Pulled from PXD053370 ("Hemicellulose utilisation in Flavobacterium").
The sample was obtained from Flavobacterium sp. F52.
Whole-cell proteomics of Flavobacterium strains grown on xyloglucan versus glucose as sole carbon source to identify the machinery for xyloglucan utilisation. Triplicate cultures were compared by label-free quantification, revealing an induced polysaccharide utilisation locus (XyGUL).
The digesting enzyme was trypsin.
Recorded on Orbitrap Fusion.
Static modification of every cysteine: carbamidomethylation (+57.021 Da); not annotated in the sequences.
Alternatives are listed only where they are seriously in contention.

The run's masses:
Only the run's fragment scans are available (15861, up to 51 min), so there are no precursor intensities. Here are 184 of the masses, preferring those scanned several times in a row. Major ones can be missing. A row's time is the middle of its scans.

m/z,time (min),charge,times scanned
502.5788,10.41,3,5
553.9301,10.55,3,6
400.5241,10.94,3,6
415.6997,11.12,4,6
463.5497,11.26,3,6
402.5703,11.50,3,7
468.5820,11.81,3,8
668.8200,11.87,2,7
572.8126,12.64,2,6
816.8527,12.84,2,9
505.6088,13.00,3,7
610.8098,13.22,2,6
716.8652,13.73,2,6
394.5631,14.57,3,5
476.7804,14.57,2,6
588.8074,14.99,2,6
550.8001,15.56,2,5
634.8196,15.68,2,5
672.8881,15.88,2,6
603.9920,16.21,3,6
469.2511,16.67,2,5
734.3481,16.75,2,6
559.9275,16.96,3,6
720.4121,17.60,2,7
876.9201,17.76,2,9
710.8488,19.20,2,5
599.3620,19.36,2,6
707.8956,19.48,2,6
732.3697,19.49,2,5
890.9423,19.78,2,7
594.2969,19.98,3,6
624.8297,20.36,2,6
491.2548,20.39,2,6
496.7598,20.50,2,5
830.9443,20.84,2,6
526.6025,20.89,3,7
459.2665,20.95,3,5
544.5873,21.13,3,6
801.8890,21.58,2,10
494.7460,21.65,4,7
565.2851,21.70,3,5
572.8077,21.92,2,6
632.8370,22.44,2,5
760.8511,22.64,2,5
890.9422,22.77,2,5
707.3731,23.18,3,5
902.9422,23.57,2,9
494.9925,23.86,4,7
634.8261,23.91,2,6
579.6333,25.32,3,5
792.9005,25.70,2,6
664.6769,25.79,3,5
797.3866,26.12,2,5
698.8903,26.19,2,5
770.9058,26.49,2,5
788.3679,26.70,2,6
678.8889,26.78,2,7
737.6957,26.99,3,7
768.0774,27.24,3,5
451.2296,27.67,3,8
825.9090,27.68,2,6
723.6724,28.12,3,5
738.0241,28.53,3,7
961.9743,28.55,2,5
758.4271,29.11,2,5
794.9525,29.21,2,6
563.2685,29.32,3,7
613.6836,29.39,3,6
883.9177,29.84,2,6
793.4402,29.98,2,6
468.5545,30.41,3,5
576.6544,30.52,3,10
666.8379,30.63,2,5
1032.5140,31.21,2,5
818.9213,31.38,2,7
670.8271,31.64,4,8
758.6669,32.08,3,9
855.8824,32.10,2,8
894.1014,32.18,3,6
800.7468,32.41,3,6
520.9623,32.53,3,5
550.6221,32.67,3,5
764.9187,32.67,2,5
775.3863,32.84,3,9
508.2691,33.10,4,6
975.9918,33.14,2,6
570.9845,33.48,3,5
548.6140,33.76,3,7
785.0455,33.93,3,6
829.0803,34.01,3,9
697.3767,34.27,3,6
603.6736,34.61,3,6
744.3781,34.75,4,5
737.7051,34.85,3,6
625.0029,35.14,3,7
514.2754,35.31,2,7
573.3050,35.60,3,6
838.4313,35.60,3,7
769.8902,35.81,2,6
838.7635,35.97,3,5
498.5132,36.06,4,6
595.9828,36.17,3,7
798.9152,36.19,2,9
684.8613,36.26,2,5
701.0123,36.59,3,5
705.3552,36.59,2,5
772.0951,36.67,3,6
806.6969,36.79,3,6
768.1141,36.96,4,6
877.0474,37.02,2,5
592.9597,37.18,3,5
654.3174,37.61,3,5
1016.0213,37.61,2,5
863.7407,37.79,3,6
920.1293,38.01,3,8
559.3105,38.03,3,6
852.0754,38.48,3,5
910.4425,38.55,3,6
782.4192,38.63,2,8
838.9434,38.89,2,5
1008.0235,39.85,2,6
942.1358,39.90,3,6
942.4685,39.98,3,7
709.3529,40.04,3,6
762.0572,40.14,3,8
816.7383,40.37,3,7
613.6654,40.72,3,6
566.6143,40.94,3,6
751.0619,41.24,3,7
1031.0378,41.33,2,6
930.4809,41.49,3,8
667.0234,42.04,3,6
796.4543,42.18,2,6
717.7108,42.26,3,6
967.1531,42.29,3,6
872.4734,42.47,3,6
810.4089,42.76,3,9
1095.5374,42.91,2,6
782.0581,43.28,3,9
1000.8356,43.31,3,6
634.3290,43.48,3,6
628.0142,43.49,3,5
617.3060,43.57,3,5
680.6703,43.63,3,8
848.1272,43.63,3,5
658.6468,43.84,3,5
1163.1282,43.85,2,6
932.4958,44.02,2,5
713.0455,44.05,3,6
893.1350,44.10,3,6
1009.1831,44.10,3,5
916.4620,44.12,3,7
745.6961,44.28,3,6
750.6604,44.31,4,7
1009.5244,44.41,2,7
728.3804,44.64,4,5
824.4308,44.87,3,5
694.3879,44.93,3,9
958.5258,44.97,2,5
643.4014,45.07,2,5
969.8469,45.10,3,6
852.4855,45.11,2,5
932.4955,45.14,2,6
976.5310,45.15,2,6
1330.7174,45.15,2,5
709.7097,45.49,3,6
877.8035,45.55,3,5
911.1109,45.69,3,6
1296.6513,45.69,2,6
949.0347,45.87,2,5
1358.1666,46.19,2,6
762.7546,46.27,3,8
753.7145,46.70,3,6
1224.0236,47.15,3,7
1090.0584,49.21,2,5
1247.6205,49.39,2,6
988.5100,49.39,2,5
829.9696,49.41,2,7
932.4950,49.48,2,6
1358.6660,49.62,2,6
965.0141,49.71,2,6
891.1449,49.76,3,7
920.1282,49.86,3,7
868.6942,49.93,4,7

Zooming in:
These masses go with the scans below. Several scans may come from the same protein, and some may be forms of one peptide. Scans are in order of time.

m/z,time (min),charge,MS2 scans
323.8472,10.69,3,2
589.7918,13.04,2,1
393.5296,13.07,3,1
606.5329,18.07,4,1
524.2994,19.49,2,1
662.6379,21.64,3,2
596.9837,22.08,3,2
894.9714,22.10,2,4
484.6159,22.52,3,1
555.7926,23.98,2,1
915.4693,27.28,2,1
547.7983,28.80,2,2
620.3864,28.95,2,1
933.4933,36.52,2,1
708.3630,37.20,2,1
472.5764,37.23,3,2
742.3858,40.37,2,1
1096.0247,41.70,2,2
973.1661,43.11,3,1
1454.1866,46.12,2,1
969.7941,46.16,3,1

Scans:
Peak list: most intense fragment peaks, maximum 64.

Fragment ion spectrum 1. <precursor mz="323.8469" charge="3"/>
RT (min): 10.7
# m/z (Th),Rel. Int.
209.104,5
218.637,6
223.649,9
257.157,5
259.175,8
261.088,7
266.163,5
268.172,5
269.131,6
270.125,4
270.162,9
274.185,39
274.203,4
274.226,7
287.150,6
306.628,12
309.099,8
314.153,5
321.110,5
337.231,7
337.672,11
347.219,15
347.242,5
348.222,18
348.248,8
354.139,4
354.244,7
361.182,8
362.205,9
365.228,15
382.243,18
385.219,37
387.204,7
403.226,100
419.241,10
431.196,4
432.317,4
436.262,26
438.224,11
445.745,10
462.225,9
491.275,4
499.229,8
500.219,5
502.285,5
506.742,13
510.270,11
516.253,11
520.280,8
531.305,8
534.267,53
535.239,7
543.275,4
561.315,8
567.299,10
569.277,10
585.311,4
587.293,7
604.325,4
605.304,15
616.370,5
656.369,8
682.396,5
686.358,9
Peaks accounted for: 274.185 -> y2 +VR, 403.226 -> y3 +E, 534.267 -> y4 +M, 605.304 -> y5 +A, 266.163 -> b2 +HK, 365.228 -> b3 +V, 436.262 -> b4 +A, 218.637 -> b4++, 567.299 -> b5 +M, 257.157 -> y2-NH3, 385.219 -> y3-H2O, 516.253 -> y4-H2O, 587.293 -> y5-H2O, 686.358 -> y6-H2O, 347.219 -> b3-H2O, 419.241 -> b4-NH3, 337.231 -> a3, 261.088 -> internal ME, 431.196 -> internal VAME
Peptide: HKVAMEVR
Estimated confidence: 0.99

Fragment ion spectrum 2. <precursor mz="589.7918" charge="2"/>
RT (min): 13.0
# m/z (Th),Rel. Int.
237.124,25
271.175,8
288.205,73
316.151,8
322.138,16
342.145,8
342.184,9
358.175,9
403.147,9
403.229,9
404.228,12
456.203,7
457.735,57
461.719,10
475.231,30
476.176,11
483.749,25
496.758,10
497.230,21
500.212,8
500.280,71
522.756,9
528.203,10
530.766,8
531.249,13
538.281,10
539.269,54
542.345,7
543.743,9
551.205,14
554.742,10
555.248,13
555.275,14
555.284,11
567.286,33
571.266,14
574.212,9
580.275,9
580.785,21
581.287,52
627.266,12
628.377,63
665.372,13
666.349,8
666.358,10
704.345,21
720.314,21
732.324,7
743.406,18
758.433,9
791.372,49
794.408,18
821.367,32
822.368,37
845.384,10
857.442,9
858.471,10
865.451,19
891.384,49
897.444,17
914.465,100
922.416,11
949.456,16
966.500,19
Peaks accounted for: 288.205 -> y2 +IR, 403.229 -> y3 +D, 500.280 -> y4 +P, 628.377 -> y5 +K, 743.406 -> y6 +D, 857.442 -> y7 +N, 914.465 -> y8 +G, 457.735 -> y8++, 539.269 -> y9++ +Y, 322.138 -> b3 +TYG, 551.205 -> b5 +ND, 891.384 -> b8 +KPD, 271.175 -> y2-NH3, 897.444 -> y8-NH3, 237.124 -> a2, 580.785 -> precursor-H2O++, 581.287 -> precursor-NH3++
Peptide: TYGNDKPDIR
Estimated confidence: 0.99
Looks chimeric with: VEKTEEEWK (2+), giving 720.314 -> y5, 821.367 -> y6, 845.384 -> b7, 949.456 -> y7

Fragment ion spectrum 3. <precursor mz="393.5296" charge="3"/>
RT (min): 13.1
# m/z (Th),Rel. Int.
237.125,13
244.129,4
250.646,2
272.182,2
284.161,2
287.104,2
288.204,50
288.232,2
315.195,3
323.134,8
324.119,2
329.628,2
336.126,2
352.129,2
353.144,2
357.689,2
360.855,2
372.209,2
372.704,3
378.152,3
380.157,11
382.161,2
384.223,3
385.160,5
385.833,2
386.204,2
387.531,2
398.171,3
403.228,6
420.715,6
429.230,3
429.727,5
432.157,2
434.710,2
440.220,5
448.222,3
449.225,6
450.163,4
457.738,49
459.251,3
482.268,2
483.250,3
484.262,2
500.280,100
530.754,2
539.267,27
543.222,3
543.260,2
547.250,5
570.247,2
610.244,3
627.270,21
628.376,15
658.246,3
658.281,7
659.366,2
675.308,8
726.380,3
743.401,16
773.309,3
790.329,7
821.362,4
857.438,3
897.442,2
Same neutral mass as scan 2, in a different charge state and at about the same time. Recurring here: scan 2's y2, y3, y4, y5, y6, y7, y8++ and y9++.
Peaks accounted for: 288.204 -> y2 +IR, 403.228 -> y3 +D, 500.280 -> y4 +P, 250.646 -> y4++, 628.376 -> y5 +K, 743.401 -> y6 +D, 372.209 -> y6++, 857.438 -> y7 +N, 429.230 -> y7++, 457.738 -> y8++ +G, 539.267 -> y9++ +Y, 386.204 -> y3-NH3, 482.268 -> y4-H2O, 483.250 -> y4-NH3, 726.380 -> y6-NH3, 420.715 -> y7-NH3++, 897.442 -> y8-NH3, 449.225 -> y8-NH3++, 530.754 -> y9-NH3++, 237.125 -> a2, 387.531 -> precursor-H2O+++, 244.129 -> internal DK, 450.163 -> internal YGND
Peptide: TYGNDKPDIR
Estimated confidence: 0.99

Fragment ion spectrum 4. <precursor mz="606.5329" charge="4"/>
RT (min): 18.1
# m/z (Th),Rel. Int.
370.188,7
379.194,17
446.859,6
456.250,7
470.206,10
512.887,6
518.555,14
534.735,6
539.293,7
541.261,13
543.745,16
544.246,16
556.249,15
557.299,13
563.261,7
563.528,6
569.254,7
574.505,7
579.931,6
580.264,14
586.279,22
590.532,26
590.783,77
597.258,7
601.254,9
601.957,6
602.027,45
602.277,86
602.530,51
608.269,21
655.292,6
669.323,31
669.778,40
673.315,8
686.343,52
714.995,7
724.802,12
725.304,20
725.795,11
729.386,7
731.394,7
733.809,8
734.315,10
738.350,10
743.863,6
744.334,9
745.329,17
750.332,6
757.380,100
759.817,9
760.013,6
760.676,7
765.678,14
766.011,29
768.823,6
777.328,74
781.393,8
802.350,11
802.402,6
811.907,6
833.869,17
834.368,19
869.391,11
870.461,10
Peaks accounted for: 673.315 -> y5, 802.350 -> y6 +E, 470.206 -> y7++ +H, 543.745 -> y8++ +F, 601.254 -> y9++ +D, 669.778 -> y10++ +H, 446.859 -> y10+++, 733.809 -> y11++ +Q, 777.328 -> y12++ +S, 518.555 -> y12+++, 833.869 -> y13++ +L, 556.249 -> y13+++, 869.391 -> y14++ +A, 579.931 -> y14+++, 456.250 -> b4, 557.299 -> b5 +T, 686.343 -> b6 +E, 757.380 -> b7 +A, 379.194 -> b7++, 870.461 -> b8 +L, 669.323 -> b12++, 541.261 -> b14+++ +FH, 738.350 -> y6-CH4SO, 534.735 -> y8-H2O++, 569.254 -> y9-CH4SO++, 724.802 -> y11-H2O++, 725.304 -> y11-NH3++, 745.329 -> y12-CH4SO++, 768.823 -> y12-NH3++, 539.293 -> b5-H2O, 370.188 -> b7-H2O++, 729.386 -> a7, 590.532 -> precursor-CH4SO++++, 602.027 -> precursor-H2O++++, 602.277 -> precursor-NH3++++, 544.246 -> y8++ isotope, 602.530 -> precursor-NH3++++ isotope, 734.315 -> y11++ isotope, 834.368 -> y13++ isotope
Peptide: GRELTEALSQHDFHEQNM(+15.99)HK
Estimated confidence: 0.99

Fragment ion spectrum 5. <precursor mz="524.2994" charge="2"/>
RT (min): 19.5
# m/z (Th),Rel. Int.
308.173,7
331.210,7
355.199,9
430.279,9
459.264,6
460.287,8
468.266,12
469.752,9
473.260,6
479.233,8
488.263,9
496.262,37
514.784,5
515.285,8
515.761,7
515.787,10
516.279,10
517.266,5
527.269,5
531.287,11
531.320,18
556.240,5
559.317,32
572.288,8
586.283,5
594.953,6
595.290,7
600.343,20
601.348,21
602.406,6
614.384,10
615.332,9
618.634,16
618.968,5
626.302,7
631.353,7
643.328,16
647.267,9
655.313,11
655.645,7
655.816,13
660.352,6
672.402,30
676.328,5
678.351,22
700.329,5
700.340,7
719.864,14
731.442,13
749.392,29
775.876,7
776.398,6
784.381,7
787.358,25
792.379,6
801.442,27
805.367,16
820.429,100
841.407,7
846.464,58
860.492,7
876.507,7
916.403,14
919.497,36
Peaks accounted for: 531.287 -> y4, 678.351 -> y5 +F, 749.392 -> y6 +A, 820.429 -> y7 +A, 919.497 -> y8 +V, 515.787 -> precursor-NH3++
Peptide: KVAAFLQDR
Estimated confidence: 0.99

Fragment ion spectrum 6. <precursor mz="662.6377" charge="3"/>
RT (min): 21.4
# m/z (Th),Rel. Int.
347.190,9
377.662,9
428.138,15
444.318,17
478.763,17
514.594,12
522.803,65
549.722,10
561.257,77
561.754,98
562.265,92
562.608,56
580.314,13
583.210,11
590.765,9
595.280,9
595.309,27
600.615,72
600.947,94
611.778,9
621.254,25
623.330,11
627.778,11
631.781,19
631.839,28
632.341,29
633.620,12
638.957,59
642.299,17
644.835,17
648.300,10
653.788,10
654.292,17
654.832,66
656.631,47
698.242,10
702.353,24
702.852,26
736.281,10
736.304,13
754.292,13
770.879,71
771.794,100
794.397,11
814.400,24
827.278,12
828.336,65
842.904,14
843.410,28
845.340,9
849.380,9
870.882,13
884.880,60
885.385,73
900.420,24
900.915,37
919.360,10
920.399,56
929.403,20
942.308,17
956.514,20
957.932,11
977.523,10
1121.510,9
Peaks accounted for: 444.318 -> y4, 522.803 -> y9++, 580.314 -> y10++ +D, 644.835 -> y11++ +E, 702.353 -> y12++ +D, 770.879 -> y13++ +H, 814.400 -> y14++ +S, 842.904 -> y15++ +G, 900.420 -> y16++ +N(+0.98), 600.615 -> y16+++, 957.932 -> y17++ +D, 638.957 -> y17+++, 583.210 -> b6, 698.242 -> b7 +D, 827.278 -> b8 +E, 942.308 -> b9 +D, 771.794 -> b14++, 828.336 -> b15++ +I, 884.880 -> b16++ +L, 920.399 -> b17++ +A, 428.138 -> b5-H2O, 656.631 -> precursor-H2O+++, 600.947 -> y16+++ isotope, 702.852 -> y12++ isotope, 843.410 -> y15++ isotope, 885.385 -> b16++ isotope, 900.915 -> y16++ isotope
Peptide: ADN(+0.98)GSHDEDISREDILAK
Estimated confidence: 0.98

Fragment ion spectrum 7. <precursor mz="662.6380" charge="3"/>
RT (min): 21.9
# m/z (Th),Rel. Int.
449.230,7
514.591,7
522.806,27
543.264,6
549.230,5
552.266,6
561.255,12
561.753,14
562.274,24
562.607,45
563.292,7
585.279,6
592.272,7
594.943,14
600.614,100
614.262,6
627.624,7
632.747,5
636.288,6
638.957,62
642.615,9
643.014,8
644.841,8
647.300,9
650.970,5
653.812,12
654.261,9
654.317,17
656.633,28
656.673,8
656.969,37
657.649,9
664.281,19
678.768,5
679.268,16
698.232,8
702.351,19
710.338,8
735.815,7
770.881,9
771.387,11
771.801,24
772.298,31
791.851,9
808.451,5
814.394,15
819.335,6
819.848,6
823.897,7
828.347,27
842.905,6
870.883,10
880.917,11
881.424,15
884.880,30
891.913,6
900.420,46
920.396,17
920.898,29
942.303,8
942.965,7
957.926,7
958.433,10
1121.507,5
Same precursor as scan 6 and at about the same time. The peaks in common include that scan's y12++, y13++, y14++, y15++, y16++, y16+++, y17++ and y17+++.
Peaks accounted for: 522.806 -> y9++, 644.841 -> y11++ +ED, 702.351 -> y12++ +D, 770.881 -> y13++ +H, 814.394 -> y14++ +S, 842.905 -> y15++ +G, 562.274 -> y15+++, 900.420 -> y16++ +N(+0.98), 600.614 -> y16+++, 957.926 -> y17++ +D, 638.957 -> y17+++, 698.232 -> b7, 942.303 -> b9 +ED, 771.801 -> b14++, 828.347 -> b15++ +I, 884.880 -> b16++ +L, 920.396 -> b17++ +A, 891.913 -> y16-NH3++, 819.335 -> b15-H2O++, 656.633 -> precursor-H2O+++, 656.969 -> precursor-NH3+++, 562.607 -> y15+++ isotope, 771.387 -> y13++ isotope, 772.298 -> b14++ isotope, 920.898 -> b17++ isotope, 958.433 -> y17++ isotope
Peptide: ADN(+0.98)GSHDEDISREDILAK
Estimated confidence: 0.99

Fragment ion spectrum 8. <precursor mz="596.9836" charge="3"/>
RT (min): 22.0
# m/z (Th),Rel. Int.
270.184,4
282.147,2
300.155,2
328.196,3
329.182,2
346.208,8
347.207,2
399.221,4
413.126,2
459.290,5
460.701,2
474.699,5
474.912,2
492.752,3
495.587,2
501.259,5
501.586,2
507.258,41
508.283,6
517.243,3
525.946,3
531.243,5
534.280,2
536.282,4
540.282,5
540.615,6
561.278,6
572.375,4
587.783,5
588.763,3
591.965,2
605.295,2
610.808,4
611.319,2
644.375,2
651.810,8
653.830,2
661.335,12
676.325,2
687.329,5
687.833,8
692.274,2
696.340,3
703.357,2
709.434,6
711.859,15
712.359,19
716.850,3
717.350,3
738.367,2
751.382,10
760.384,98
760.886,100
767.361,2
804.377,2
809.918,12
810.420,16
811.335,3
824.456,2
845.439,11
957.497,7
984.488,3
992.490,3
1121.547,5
Peaks accounted for: 346.208 -> y3 +QAK, 459.290 -> y4 +I, 572.375 -> y5 +L, 709.434 -> y6 +H, 824.456 -> y7 +D, 984.488 -> y8 +C, 492.752 -> y8++, 1121.547 -> y9 +H, 561.278 -> y9++, 610.808 -> y10++ +V, 661.335 -> y11++ +T, 711.859 -> y12++ +T, 760.384 -> y13++ +P, 507.258 -> y13+++, 809.918 -> y14++ +V, 540.282 -> y14+++, 845.439 -> y15++ +A, 270.184 -> b3 +VAV, 328.196 -> y3-H2O, 329.182 -> y3-NH3, 751.382 -> y13-H2O++, 300.155 -> internal PTT, 399.221 -> internal VPTT, 536.282 -> internal PTTVH, 540.615 -> y14+++ isotope, 712.359 -> y12++ isotope, 760.886 -> y13++ isotope, 810.420 -> y14++ isotope
Peptide: VAVPTTVHCDHLIQAK
Estimated confidence: 0.99

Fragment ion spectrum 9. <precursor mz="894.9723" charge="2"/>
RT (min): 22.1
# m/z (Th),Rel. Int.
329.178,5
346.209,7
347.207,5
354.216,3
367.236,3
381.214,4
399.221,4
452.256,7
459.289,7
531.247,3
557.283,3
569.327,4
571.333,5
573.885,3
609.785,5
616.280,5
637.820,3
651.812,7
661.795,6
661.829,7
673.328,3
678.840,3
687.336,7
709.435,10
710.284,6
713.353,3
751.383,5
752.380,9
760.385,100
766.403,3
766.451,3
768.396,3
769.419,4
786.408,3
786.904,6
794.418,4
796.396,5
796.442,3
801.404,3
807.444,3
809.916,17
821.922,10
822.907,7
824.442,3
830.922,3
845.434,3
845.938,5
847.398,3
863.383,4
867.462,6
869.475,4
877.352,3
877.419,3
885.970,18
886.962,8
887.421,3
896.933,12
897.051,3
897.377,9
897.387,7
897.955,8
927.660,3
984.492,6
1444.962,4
Same neutral mass as scan 8, in a different charge state and at about the same time. Shared peaks include that scan's y3, y4, y6, y8, y13++, y14++ and y15++.
Peaks accounted for: 346.209 -> y3 +QAK, 459.289 -> y4 +I, 709.435 -> y6 +HL, 984.492 -> y8 +CD, 760.385 -> y13++, 809.916 -> y14++ +V, 845.434 -> y15++ +A, 367.236 -> b4, 569.327 -> b6 +TT, 786.408 -> b14++, 821.922 -> b15++ +A, 329.178 -> y3-NH3, 807.444 -> y7-NH3, 751.383 -> y13-H2O++, 801.404 -> y14-NH3++, 885.970 -> precursor-H2O++, 399.221 -> internal VPTT, 845.938 -> y15++ isotope
Peptide: VAVPTTVHCDHLIQAK
Estimated confidence: 0.99

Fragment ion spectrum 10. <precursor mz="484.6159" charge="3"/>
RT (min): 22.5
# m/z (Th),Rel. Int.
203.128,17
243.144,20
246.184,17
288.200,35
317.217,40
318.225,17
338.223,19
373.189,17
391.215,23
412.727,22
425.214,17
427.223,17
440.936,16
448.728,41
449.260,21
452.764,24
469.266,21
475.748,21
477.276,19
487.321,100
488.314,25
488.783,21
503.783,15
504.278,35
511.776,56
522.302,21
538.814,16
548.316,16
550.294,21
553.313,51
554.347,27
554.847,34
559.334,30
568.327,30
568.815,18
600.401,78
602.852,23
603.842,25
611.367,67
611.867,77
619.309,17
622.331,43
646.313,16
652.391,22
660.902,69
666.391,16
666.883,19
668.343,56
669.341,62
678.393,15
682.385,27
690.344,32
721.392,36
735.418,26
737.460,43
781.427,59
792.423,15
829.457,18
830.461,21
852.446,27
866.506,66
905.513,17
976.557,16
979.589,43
Peaks accounted for: 246.184 -> y2 +VK, 317.217 -> y3 +A, 487.321 -> y5 +GI, 600.401 -> y6 +I, 737.460 -> y7 +H, 866.506 -> y8 +E, 979.589 -> y9 +I, 554.347 -> y10++ +K, 611.367 -> y11++ +N, 660.902 -> y12++ +V, 440.936 -> y12+++, 852.446 -> b7, 511.776 -> b9++ +IG, 568.327 -> b10++ +I, 603.842 -> b11++ +A, 602.852 -> y11-NH3++, 652.391 -> y12-NH3++, 554.847 -> y10++ isotope, 611.867 -> y11++ isotope
Peptide: MVNKIEHIGIAVK
Estimated confidence: 0.99

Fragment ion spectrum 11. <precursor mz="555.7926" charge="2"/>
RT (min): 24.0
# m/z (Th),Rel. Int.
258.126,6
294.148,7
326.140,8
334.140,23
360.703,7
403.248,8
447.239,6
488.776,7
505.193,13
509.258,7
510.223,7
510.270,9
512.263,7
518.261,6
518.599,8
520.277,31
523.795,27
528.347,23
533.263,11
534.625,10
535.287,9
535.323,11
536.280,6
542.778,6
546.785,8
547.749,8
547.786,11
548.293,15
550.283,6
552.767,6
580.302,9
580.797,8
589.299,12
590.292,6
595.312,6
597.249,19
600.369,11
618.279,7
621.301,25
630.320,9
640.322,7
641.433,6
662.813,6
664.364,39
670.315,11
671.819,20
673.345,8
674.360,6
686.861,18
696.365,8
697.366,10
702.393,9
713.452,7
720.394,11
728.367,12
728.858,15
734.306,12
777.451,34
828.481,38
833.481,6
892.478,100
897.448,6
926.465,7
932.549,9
Peaks accounted for: 535.323 -> y4, 664.364 -> y5 +E, 777.451 -> y6 +I, 892.478 -> y7 +D, 520.277 -> y8++ +F, 334.140 -> b3 +AFD, 600.369 -> y5-CH4SO, 713.452 -> y6-CH4SO, 828.481 -> y7-CH4SO, 523.795 -> precursor-CH4SO++, 546.785 -> precursor-H2O++, 505.193 -> internal DIEM(+15.99), 518.261 -> internal EM(+15.99)IK
Peptide: AFDIEM(+15.99)IKK
Estimated confidence: 0.99

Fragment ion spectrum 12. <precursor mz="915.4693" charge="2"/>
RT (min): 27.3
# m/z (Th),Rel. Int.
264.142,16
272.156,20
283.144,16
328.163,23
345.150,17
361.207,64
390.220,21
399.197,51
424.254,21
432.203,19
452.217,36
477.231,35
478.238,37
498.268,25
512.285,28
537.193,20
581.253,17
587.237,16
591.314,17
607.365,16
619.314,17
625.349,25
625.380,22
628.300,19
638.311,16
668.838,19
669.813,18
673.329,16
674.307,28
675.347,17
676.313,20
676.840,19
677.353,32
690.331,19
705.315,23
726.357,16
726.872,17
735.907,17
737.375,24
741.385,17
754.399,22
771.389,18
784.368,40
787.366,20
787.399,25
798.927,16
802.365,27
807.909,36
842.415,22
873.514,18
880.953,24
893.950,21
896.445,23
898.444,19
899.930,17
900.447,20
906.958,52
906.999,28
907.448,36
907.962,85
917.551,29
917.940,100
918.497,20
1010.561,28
Peaks accounted for: no ion series assigned
Peptide: no peptide assigned

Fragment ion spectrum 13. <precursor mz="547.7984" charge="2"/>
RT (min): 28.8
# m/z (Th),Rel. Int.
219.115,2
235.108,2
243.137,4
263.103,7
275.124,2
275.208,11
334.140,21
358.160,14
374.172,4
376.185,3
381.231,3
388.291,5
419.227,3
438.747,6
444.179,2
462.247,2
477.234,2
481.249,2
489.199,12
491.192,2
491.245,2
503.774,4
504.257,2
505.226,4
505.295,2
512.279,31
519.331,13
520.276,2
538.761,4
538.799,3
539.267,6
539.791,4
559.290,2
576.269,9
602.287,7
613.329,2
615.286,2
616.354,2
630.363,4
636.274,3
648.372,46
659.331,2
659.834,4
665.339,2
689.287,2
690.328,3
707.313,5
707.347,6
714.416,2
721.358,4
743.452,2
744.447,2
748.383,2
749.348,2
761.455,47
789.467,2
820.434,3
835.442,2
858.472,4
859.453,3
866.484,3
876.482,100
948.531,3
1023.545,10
Relative to scan 11, this peptide measures about 15.99 Da lighter. Recurring here: scan 11's b3. Moved by the same mass, divided by the ion's charge: that scan's y4 to 519.331, y5 to 648.372, y6 to 761.455, y7 to 876.482, y8++ to 512.279.
Peaks accounted for: 275.208 -> y2 +KK, 388.291 -> y3 +I, 519.331 -> y4 +M, 648.372 -> y5 +E, 761.455 -> y6 +I, 381.231 -> y6++, 876.482 -> y7 +D, 438.747 -> y7++, 1023.545 -> y8 +F, 512.279 -> y8++, 219.115 -> b2 +AF, 334.140 -> b3 +D, 576.269 -> b5 +IE, 707.313 -> b6 +M, 630.363 -> y5-H2O, 743.452 -> y6-H2O, 858.472 -> y7-H2O, 859.453 -> y7-NH3, 503.774 -> y8-NH3++, 689.287 -> b6-H2O, 538.799 -> precursor-H2O++, 235.108 -> internal FD-CO, 263.103 -> internal FD, 358.160 -> internal DIE, 374.172 -> internal IEM, 376.185 -> internal FDI, 489.199 -> internal DIEM, 505.226 -> internal FDIE
Peptide: AFDIEMIKK
Estimated confidence: 0.99

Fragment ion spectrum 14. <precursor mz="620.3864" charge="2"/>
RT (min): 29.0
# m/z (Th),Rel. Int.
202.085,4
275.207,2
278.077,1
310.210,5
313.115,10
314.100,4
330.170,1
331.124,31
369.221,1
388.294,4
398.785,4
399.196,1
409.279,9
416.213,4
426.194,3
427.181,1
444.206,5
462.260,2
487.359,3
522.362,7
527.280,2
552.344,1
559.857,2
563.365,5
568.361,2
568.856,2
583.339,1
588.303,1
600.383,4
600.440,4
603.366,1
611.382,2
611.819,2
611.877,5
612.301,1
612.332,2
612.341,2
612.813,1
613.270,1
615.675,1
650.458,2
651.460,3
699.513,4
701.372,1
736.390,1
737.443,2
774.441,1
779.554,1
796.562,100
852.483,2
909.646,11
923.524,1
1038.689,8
Peaks accounted for: 275.207 -> y2 +KK, 388.294 -> y3 +I, 487.359 -> y4 +V, 600.440 -> y5 +L, 699.513 -> y6 +V, 796.562 -> y7 +P, 398.785 -> y7++, 909.646 -> y8 +I, 1038.689 -> y9 +E, 563.365 -> y10++ +S, 202.085 -> b2 +NS, 331.124 -> b3 +E, 444.206 -> b4 +I, 852.483 -> b8, 313.115 -> b3-H2O, 314.100 -> b3-NH3, 426.194 -> b4-H2O, 427.181 -> b4-NH3, 736.390 -> b7-NH3, 416.213 -> a4, 611.382 -> precursor-H2O++, 611.877 -> precursor-NH3++, 310.210 -> internal IPV, 409.279 -> internal PVLV, 522.362 -> internal PVLVI, 650.458 -> internal PVLVIK
Peptide: NSEIPVLVIKK
Estimated confidence: 0.99

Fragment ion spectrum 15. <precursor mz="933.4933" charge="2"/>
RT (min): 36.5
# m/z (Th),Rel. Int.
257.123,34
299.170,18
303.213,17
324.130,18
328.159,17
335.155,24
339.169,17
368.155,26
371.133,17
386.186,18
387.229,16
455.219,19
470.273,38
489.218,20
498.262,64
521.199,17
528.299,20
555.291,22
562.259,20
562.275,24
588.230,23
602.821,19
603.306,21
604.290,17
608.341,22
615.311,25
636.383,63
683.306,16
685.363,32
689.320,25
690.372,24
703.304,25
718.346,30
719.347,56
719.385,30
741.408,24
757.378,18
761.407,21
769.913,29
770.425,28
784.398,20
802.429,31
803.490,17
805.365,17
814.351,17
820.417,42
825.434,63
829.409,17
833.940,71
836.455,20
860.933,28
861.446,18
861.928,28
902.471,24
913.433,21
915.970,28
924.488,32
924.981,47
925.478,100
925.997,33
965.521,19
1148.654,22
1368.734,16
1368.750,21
Peaks accounted for: 303.213 -> y2 +RK, 636.383 -> y5 +SVF, 836.455 -> y7 +EA, 1148.654 -> y10 +LAQ, 1368.734 -> y12 +GY, 741.408 -> y13++ +I, 769.913 -> y14++ +G, 833.940 -> y15++ +Q, 328.159 -> b3 +AQQ, 498.262 -> b5 +GI, 555.291 -> b6 +G, 718.346 -> b7 +Y, 902.471 -> b9 +LA, 761.407 -> y14-NH3++, 825.434 -> y15-NH3++, 368.155 -> b4-NH3, 470.273 -> a5, 924.488 -> precursor-H2O++, 924.981 -> precursor-NH3++, 299.170 -> internal QGI, 925.478 -> precursor-NH3++ isotope
Peptide: AQQGIGYLAQEASVFRK
Estimated confidence: 0.99

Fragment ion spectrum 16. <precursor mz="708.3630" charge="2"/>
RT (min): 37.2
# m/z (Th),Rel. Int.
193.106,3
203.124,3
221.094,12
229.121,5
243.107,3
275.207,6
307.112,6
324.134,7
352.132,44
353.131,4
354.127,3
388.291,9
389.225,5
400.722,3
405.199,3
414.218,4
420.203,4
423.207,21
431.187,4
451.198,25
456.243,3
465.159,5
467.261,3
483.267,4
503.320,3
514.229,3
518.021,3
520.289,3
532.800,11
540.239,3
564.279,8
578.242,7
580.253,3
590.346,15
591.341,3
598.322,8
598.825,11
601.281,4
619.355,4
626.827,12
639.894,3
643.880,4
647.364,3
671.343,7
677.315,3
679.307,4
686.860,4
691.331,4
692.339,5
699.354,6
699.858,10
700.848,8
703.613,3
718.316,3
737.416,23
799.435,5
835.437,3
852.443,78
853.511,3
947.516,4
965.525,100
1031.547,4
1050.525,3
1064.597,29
Peaks accounted for: 275.207 -> y2 +KK, 388.291 -> y3 +L, 503.320 -> y4 +D, 590.346 -> y5 +S, 737.416 -> y6 +F, 852.443 -> y7 +D, 965.525 -> y8 +I, 483.267 -> y8++, 1064.597 -> y9 +V, 532.800 -> y9++, 598.322 -> y10++ +M, 626.827 -> y11++ +G, 221.094 -> b2 +YG, 352.132 -> b3 +M, 451.198 -> b4 +V, 564.279 -> b5 +I, 679.307 -> b6 +D, 947.516 -> y8-H2O, 324.134 -> a3, 423.207 -> a4, 699.354 -> precursor-H2O++, 699.858 -> precursor-NH3++, 465.159 -> internal DFSD, 598.825 -> y10++ isotope
Peptide: YGMVIDFSDLKK
Estimated confidence: 0.99

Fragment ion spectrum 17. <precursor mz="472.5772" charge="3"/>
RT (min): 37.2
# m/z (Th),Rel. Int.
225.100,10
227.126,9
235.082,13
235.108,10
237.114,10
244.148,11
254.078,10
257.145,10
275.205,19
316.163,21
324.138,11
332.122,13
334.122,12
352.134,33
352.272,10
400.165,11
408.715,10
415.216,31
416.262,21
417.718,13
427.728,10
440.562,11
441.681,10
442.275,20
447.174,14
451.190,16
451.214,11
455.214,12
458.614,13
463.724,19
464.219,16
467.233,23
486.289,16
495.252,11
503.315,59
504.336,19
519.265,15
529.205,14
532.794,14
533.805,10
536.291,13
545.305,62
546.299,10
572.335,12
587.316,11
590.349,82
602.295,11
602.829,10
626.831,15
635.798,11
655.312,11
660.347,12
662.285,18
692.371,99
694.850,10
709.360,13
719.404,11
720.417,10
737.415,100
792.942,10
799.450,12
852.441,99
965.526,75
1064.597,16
Same neutral mass as scan 16, in a different charge state and at about the same time. Recurring here: that scan's y4, y5, y6, y7, y8, y9, y9++ and y11++.
Peaks accounted for: 275.205 -> y2 +KK, 503.315 -> y4 +DL, 590.349 -> y5 +S, 737.415 -> y6 +F, 852.441 -> y7 +D, 965.526 -> y8 +I, 1064.597 -> y9 +V, 532.794 -> y9++, 626.831 -> y11++ +GM, 352.134 -> b3 +YGM, 486.289 -> y4-NH3, 572.335 -> y5-H2O, 719.404 -> y6-H2O, 417.718 -> y7-H2O++, 334.122 -> b3-H2O, 324.138 -> a3, 235.108 -> internal FS
Peptide: YGMVIDFSDLKK
Estimated confidence: 0.90
Other candidates: FGM(+15.99)VIDFSDLKK, probability 0.10

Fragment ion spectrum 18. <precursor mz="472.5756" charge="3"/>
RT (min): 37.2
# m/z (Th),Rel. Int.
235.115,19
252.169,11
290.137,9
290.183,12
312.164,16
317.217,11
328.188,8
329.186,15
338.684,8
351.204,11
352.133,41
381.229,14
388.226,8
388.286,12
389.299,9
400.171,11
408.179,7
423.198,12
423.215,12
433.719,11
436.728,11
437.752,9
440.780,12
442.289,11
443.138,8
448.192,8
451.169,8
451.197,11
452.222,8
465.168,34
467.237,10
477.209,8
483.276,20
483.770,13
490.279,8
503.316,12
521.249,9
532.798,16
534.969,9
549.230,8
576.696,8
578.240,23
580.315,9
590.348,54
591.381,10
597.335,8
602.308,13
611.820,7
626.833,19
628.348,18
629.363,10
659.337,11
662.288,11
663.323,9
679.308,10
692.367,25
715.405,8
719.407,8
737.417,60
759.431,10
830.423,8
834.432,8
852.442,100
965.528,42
Same precursor as scan 17 and at about the same time. The peaks in common include that scan's b3, y4, y5, y6, y7, y8, y9++ and y11++.
Peaks accounted for: 388.286 -> y3 +LKK, 503.316 -> y4 +D, 590.348 -> y5 +S, 737.417 -> y6 +F, 852.442 -> y7 +D, 965.528 -> y8 +I, 483.276 -> y8++, 532.798 -> y9++ +V, 626.833 -> y11++ +GM, 352.133 -> b3 +YGM, 451.197 -> b4 +V, 679.308 -> b6 +ID, 719.407 -> y6-H2O, 834.432 -> y7-H2O
Peptide: YGMVIDFSDLKK
Estimated confidence: 0.90
Other candidates: FGM(+15.99)VIDFSDLKK, probability 0.10

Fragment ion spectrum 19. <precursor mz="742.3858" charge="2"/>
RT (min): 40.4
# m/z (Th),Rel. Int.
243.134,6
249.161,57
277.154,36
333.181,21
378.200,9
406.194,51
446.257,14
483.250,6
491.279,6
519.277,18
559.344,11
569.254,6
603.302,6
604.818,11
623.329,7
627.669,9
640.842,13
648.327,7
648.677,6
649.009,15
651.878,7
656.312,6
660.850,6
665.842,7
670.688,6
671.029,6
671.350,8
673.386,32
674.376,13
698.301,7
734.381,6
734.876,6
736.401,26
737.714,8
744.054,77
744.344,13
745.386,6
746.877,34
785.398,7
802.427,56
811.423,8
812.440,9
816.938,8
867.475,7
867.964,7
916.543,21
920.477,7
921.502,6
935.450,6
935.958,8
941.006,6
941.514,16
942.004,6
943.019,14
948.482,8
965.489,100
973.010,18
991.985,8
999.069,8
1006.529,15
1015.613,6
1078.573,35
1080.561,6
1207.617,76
Peaks accounted for: 333.181 -> y3 +GEK, 446.257 -> y4 +L, 559.344 -> y5 +I, 673.386 -> y6 +N, 802.427 -> y7 +E, 965.489 -> y8 +Y, 483.250 -> y8++, 1078.573 -> y9 +L, 1207.617 -> y10 +E, 660.850 -> y11++ +I, 277.154 -> b2 +YI, 406.194 -> b3 +E, 519.277 -> b4 +L, 785.398 -> y7-NH3, 249.161 -> a2, 378.200 -> a3, 243.134 -> internal IE
Peptide: YIELYENILGEK
Estimated confidence: 0.65
Other candidates: YIELYENIIGEK, probability 0.30

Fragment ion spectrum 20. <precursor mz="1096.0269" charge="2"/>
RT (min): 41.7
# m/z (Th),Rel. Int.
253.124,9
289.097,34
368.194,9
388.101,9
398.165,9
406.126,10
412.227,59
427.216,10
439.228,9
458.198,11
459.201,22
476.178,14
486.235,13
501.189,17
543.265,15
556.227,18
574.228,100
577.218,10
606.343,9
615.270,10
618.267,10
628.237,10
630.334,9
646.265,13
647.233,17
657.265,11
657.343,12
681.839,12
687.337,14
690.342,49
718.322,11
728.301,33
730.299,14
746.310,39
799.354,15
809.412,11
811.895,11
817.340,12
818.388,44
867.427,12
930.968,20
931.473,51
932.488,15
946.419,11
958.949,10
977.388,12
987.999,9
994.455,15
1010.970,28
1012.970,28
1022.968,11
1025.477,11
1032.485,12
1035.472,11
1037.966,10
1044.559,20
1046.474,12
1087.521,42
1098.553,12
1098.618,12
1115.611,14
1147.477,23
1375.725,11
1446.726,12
Peaks accounted for: 412.227 -> y4, 543.265 -> y5 +M, 690.342 -> y6 +F, 818.388 -> y7 +Q, 931.473 -> y8 +L, 1044.559 -> y9 +L, 1115.611 -> y10 +A, 809.412 -> y15++, 930.968 -> y17++ +QD, 1010.970 -> y18++ +C, 1046.474 -> y19++ +A, 459.201 -> b4, 574.228 -> b5 +D, 746.310 -> b7 +AT, 817.340 -> b8 +A, 1147.477 -> b11 +QMA, 958.949 -> b17++, 994.455 -> b18++ +A, 1022.968 -> b19++ +G, 1098.553 -> y10-NH3, 1037.966 -> y19-NH3++, 556.227 -> b5-H2O, 628.237 -> b6-NH3, 728.301 -> b7-H2O, 799.354 -> b8-H2O, 1087.521 -> precursor-NH3++, 289.097 -> internal CQ
Peptide: VACQDATAQMALLQFMHAGK
Estimated confidence: 0.99

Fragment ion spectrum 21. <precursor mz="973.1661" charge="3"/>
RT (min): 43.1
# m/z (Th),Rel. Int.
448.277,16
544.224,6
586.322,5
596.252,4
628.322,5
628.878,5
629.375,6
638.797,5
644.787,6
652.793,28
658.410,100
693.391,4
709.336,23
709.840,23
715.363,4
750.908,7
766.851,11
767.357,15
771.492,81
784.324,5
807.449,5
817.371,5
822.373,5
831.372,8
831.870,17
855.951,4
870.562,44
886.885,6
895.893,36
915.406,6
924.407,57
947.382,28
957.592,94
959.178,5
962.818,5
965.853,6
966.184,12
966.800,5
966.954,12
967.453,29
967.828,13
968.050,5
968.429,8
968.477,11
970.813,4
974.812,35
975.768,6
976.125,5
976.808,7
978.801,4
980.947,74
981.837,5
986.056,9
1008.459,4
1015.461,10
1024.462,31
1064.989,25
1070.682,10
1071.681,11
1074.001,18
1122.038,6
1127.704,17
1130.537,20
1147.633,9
Peaks accounted for: 448.277 -> y4, 658.410 -> y6 +PI, 771.492 -> y7 +L, 870.562 -> y8 +V, 957.592 -> y9 +S, 1070.682 -> y10 +I, 1127.704 -> y11 +G, 628.878 -> y12++ +E, 693.391 -> y13++ +E, 750.908 -> y14++ +D, 807.449 -> y15++ +I, 986.056 -> y18++ +PFL, 784.324 -> b8, 947.382 -> b9 +Y, 596.252 -> b11++ +PF, 652.793 -> b12++ +L, 709.336 -> b13++ +I, 766.851 -> b14++ +D, 831.372 -> b15++ +E, 895.893 -> b16++ +E, 924.407 -> b17++ +G, 980.947 -> b18++ +I, 1024.462 -> b19++ +S, 1074.001 -> b20++ +V, 1130.537 -> b21++ +L, 822.373 -> b15-H2O++, 886.885 -> b16-H2O++, 915.406 -> b17-H2O++, 1015.461 -> b19-H2O++, 1064.989 -> b20-H2O++, 1122.038 -> b21-NH3++, 586.322 -> internal PFLID, 715.363 -> internal PFLIDE, 629.375 -> y12++ isotope, 709.840 -> b13++ isotope, 767.357 -> b14++ isotope, 1071.681 -> y10 isotope
Peptide: GSTHGTNEYPFLIDEEGISVLPITSLK
Estimated confidence: 0.99

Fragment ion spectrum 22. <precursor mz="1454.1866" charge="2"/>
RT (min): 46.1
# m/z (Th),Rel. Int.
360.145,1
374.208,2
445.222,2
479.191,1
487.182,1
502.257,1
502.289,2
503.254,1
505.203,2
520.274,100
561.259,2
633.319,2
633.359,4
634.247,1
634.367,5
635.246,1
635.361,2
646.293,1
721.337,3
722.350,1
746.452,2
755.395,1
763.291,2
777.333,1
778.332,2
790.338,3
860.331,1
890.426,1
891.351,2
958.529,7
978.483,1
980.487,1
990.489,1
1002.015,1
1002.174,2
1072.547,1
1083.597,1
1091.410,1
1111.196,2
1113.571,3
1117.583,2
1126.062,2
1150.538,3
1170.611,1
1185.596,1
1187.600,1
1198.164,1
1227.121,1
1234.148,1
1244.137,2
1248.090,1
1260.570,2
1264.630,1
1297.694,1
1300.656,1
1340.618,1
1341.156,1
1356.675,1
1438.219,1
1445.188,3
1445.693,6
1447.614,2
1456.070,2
Peaks accounted for: 520.274 -> y4, 633.359 -> y5 +I, 746.452 -> y6 +L, 958.529 -> y8 +PD, 1072.547 -> y9 +N, 1187.600 -> y10 +D, 1300.656 -> y11 +L, 505.203 -> b4, 634.247 -> b5 +E, 763.291 -> b6 +E, 891.351 -> b7 +Q, 502.257 -> y4-H2O, 503.254 -> y4-NH3, 1445.188 -> precursor-H2O++, 1445.693 -> precursor-NH3++
Peptide: NDQFEEQNFLNEVLDNPDLIPEFK
Estimated confidence: 0.90

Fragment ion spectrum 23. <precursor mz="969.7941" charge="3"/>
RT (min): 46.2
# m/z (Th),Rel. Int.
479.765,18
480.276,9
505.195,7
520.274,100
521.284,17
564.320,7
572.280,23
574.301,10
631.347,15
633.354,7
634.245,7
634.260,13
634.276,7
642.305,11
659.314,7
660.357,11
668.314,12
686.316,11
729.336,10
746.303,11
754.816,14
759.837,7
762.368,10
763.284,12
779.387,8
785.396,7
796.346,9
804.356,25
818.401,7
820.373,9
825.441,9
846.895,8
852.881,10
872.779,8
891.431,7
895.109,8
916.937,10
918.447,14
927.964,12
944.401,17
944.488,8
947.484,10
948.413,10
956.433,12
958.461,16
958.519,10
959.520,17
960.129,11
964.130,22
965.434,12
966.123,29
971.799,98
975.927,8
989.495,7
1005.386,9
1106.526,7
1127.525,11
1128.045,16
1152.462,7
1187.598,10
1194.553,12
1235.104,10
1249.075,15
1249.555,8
The same neutral mass as scan 22, in a different charge state and at about the same time. Recurring here: scan 22's b4, b5, b6, y4, y5, y8 and y10.
Peaks accounted for: 520.274 -> y4, 633.354 -> y5 +I, 958.519 -> y8 +PDL, 479.765 -> y8++, 1187.598 -> y10 +DN, 505.195 -> b4, 634.245 -> b5 +E, 763.284 -> b6 +E, 1005.386 -> b8 +QN, 1152.462 -> b9 +F, 964.130 -> precursor-NH3+++
Peptide: NDQFEEQNFLNEVLDNPDLIPEFK
Estimated confidence: 0.90

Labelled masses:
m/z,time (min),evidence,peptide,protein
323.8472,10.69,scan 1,HKVAMEVR,aspS
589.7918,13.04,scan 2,TYGNDKPDIR,aspS
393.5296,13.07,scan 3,TYGNDKPDIR,aspS
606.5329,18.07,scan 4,GRELTEALSQHDFHEQNM(+15.99)HK,-
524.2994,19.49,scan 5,KVAAFLQDR,nqo8
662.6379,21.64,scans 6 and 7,ADN(+0.98)GSHDEDISREDILAK,purC
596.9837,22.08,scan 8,VAVPTTVHCDHLIQAK,Aconitate hydratase A (A0A444W0W2)
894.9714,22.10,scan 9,VAVPTTVHCDHLIQAK,Aconitate hydratase A (A0A444W0W2)
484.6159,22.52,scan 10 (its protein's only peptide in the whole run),MVNKIEHIGIAVK,Glyoxalase/bleomycin resistance protein/dioxygenase (A0A444W0N9) (rests on one peptide)
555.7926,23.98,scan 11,AFDIEM(+15.99)IKK,Aconitate hydratase A (A0A444W0W2)
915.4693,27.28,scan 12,unlabelled,-
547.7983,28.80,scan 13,AFDIEMIKK,Aconitate hydratase A (A0A444W0W2)
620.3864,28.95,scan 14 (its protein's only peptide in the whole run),NSEIPVLVIKK,"Nucleotide-binding universal stress protein, UspA family (A0ABY0L555) (rests on one peptide)"
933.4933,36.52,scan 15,AQQGIGYLAQEASVFRK,ABC transporter-like protein (A0A1G5JCM5)
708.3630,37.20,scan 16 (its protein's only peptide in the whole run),YGMVIDFSDLKK,"6-carboxy-5,6,7,8-tetrahydropterin synthase (A0A246GCF7) (rests on one peptide)"
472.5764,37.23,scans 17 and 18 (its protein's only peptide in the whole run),YGMVIDFSDLKK,"6-carboxy-5,6,7,8-tetrahydropterin synthase (A0A246GCF7) (rests on one peptide)"
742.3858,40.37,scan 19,YIELYENILGEK (I or L uncertain),purC
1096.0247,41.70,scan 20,VACQDATAQMALLQFMHAGK,Aconitate hydratase A (A0A444W0W2)
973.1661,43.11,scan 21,GSTHGTNEYPFLIDEEGISVLPITSLK,-
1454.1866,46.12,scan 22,NDQFEEQNFLNEVLDNPDLIPEFK,37-kD nucleoid-associated bacterial protein (A0A444W489)
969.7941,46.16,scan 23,NDQFEEQNFLNEVLDNPDLIPEFK,37-kD nucleoid-associated bacterial protein (A0A444W489)

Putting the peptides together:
- Scans 1, 2 and 3: 2 peptides of Aspartate--tRNA ligase (aspS, A0AAC9D0I2, Flavobacterium anhuiense). These scans cover residues 145-152 and 281-290 of its 583 residues.
- Scans 6, 7 and 19: 2 peptides of Phosphoribosylaminoimidazole-succinocarboxamide synthase (purC, A0AAC9D4J6, Flavobacterium anhuiense). These scans cover residues 147-164 and 282-293 of its 317 residues.
- Scans 8, 9, 11, 13 and 20: 3 peptides of Aconitate hydratase A (NU08_1186, A0A444W0W2, Flavobacterium anhuiense). These scans cover residues 2-10, 64-83 and 86-101 of its 754 residues.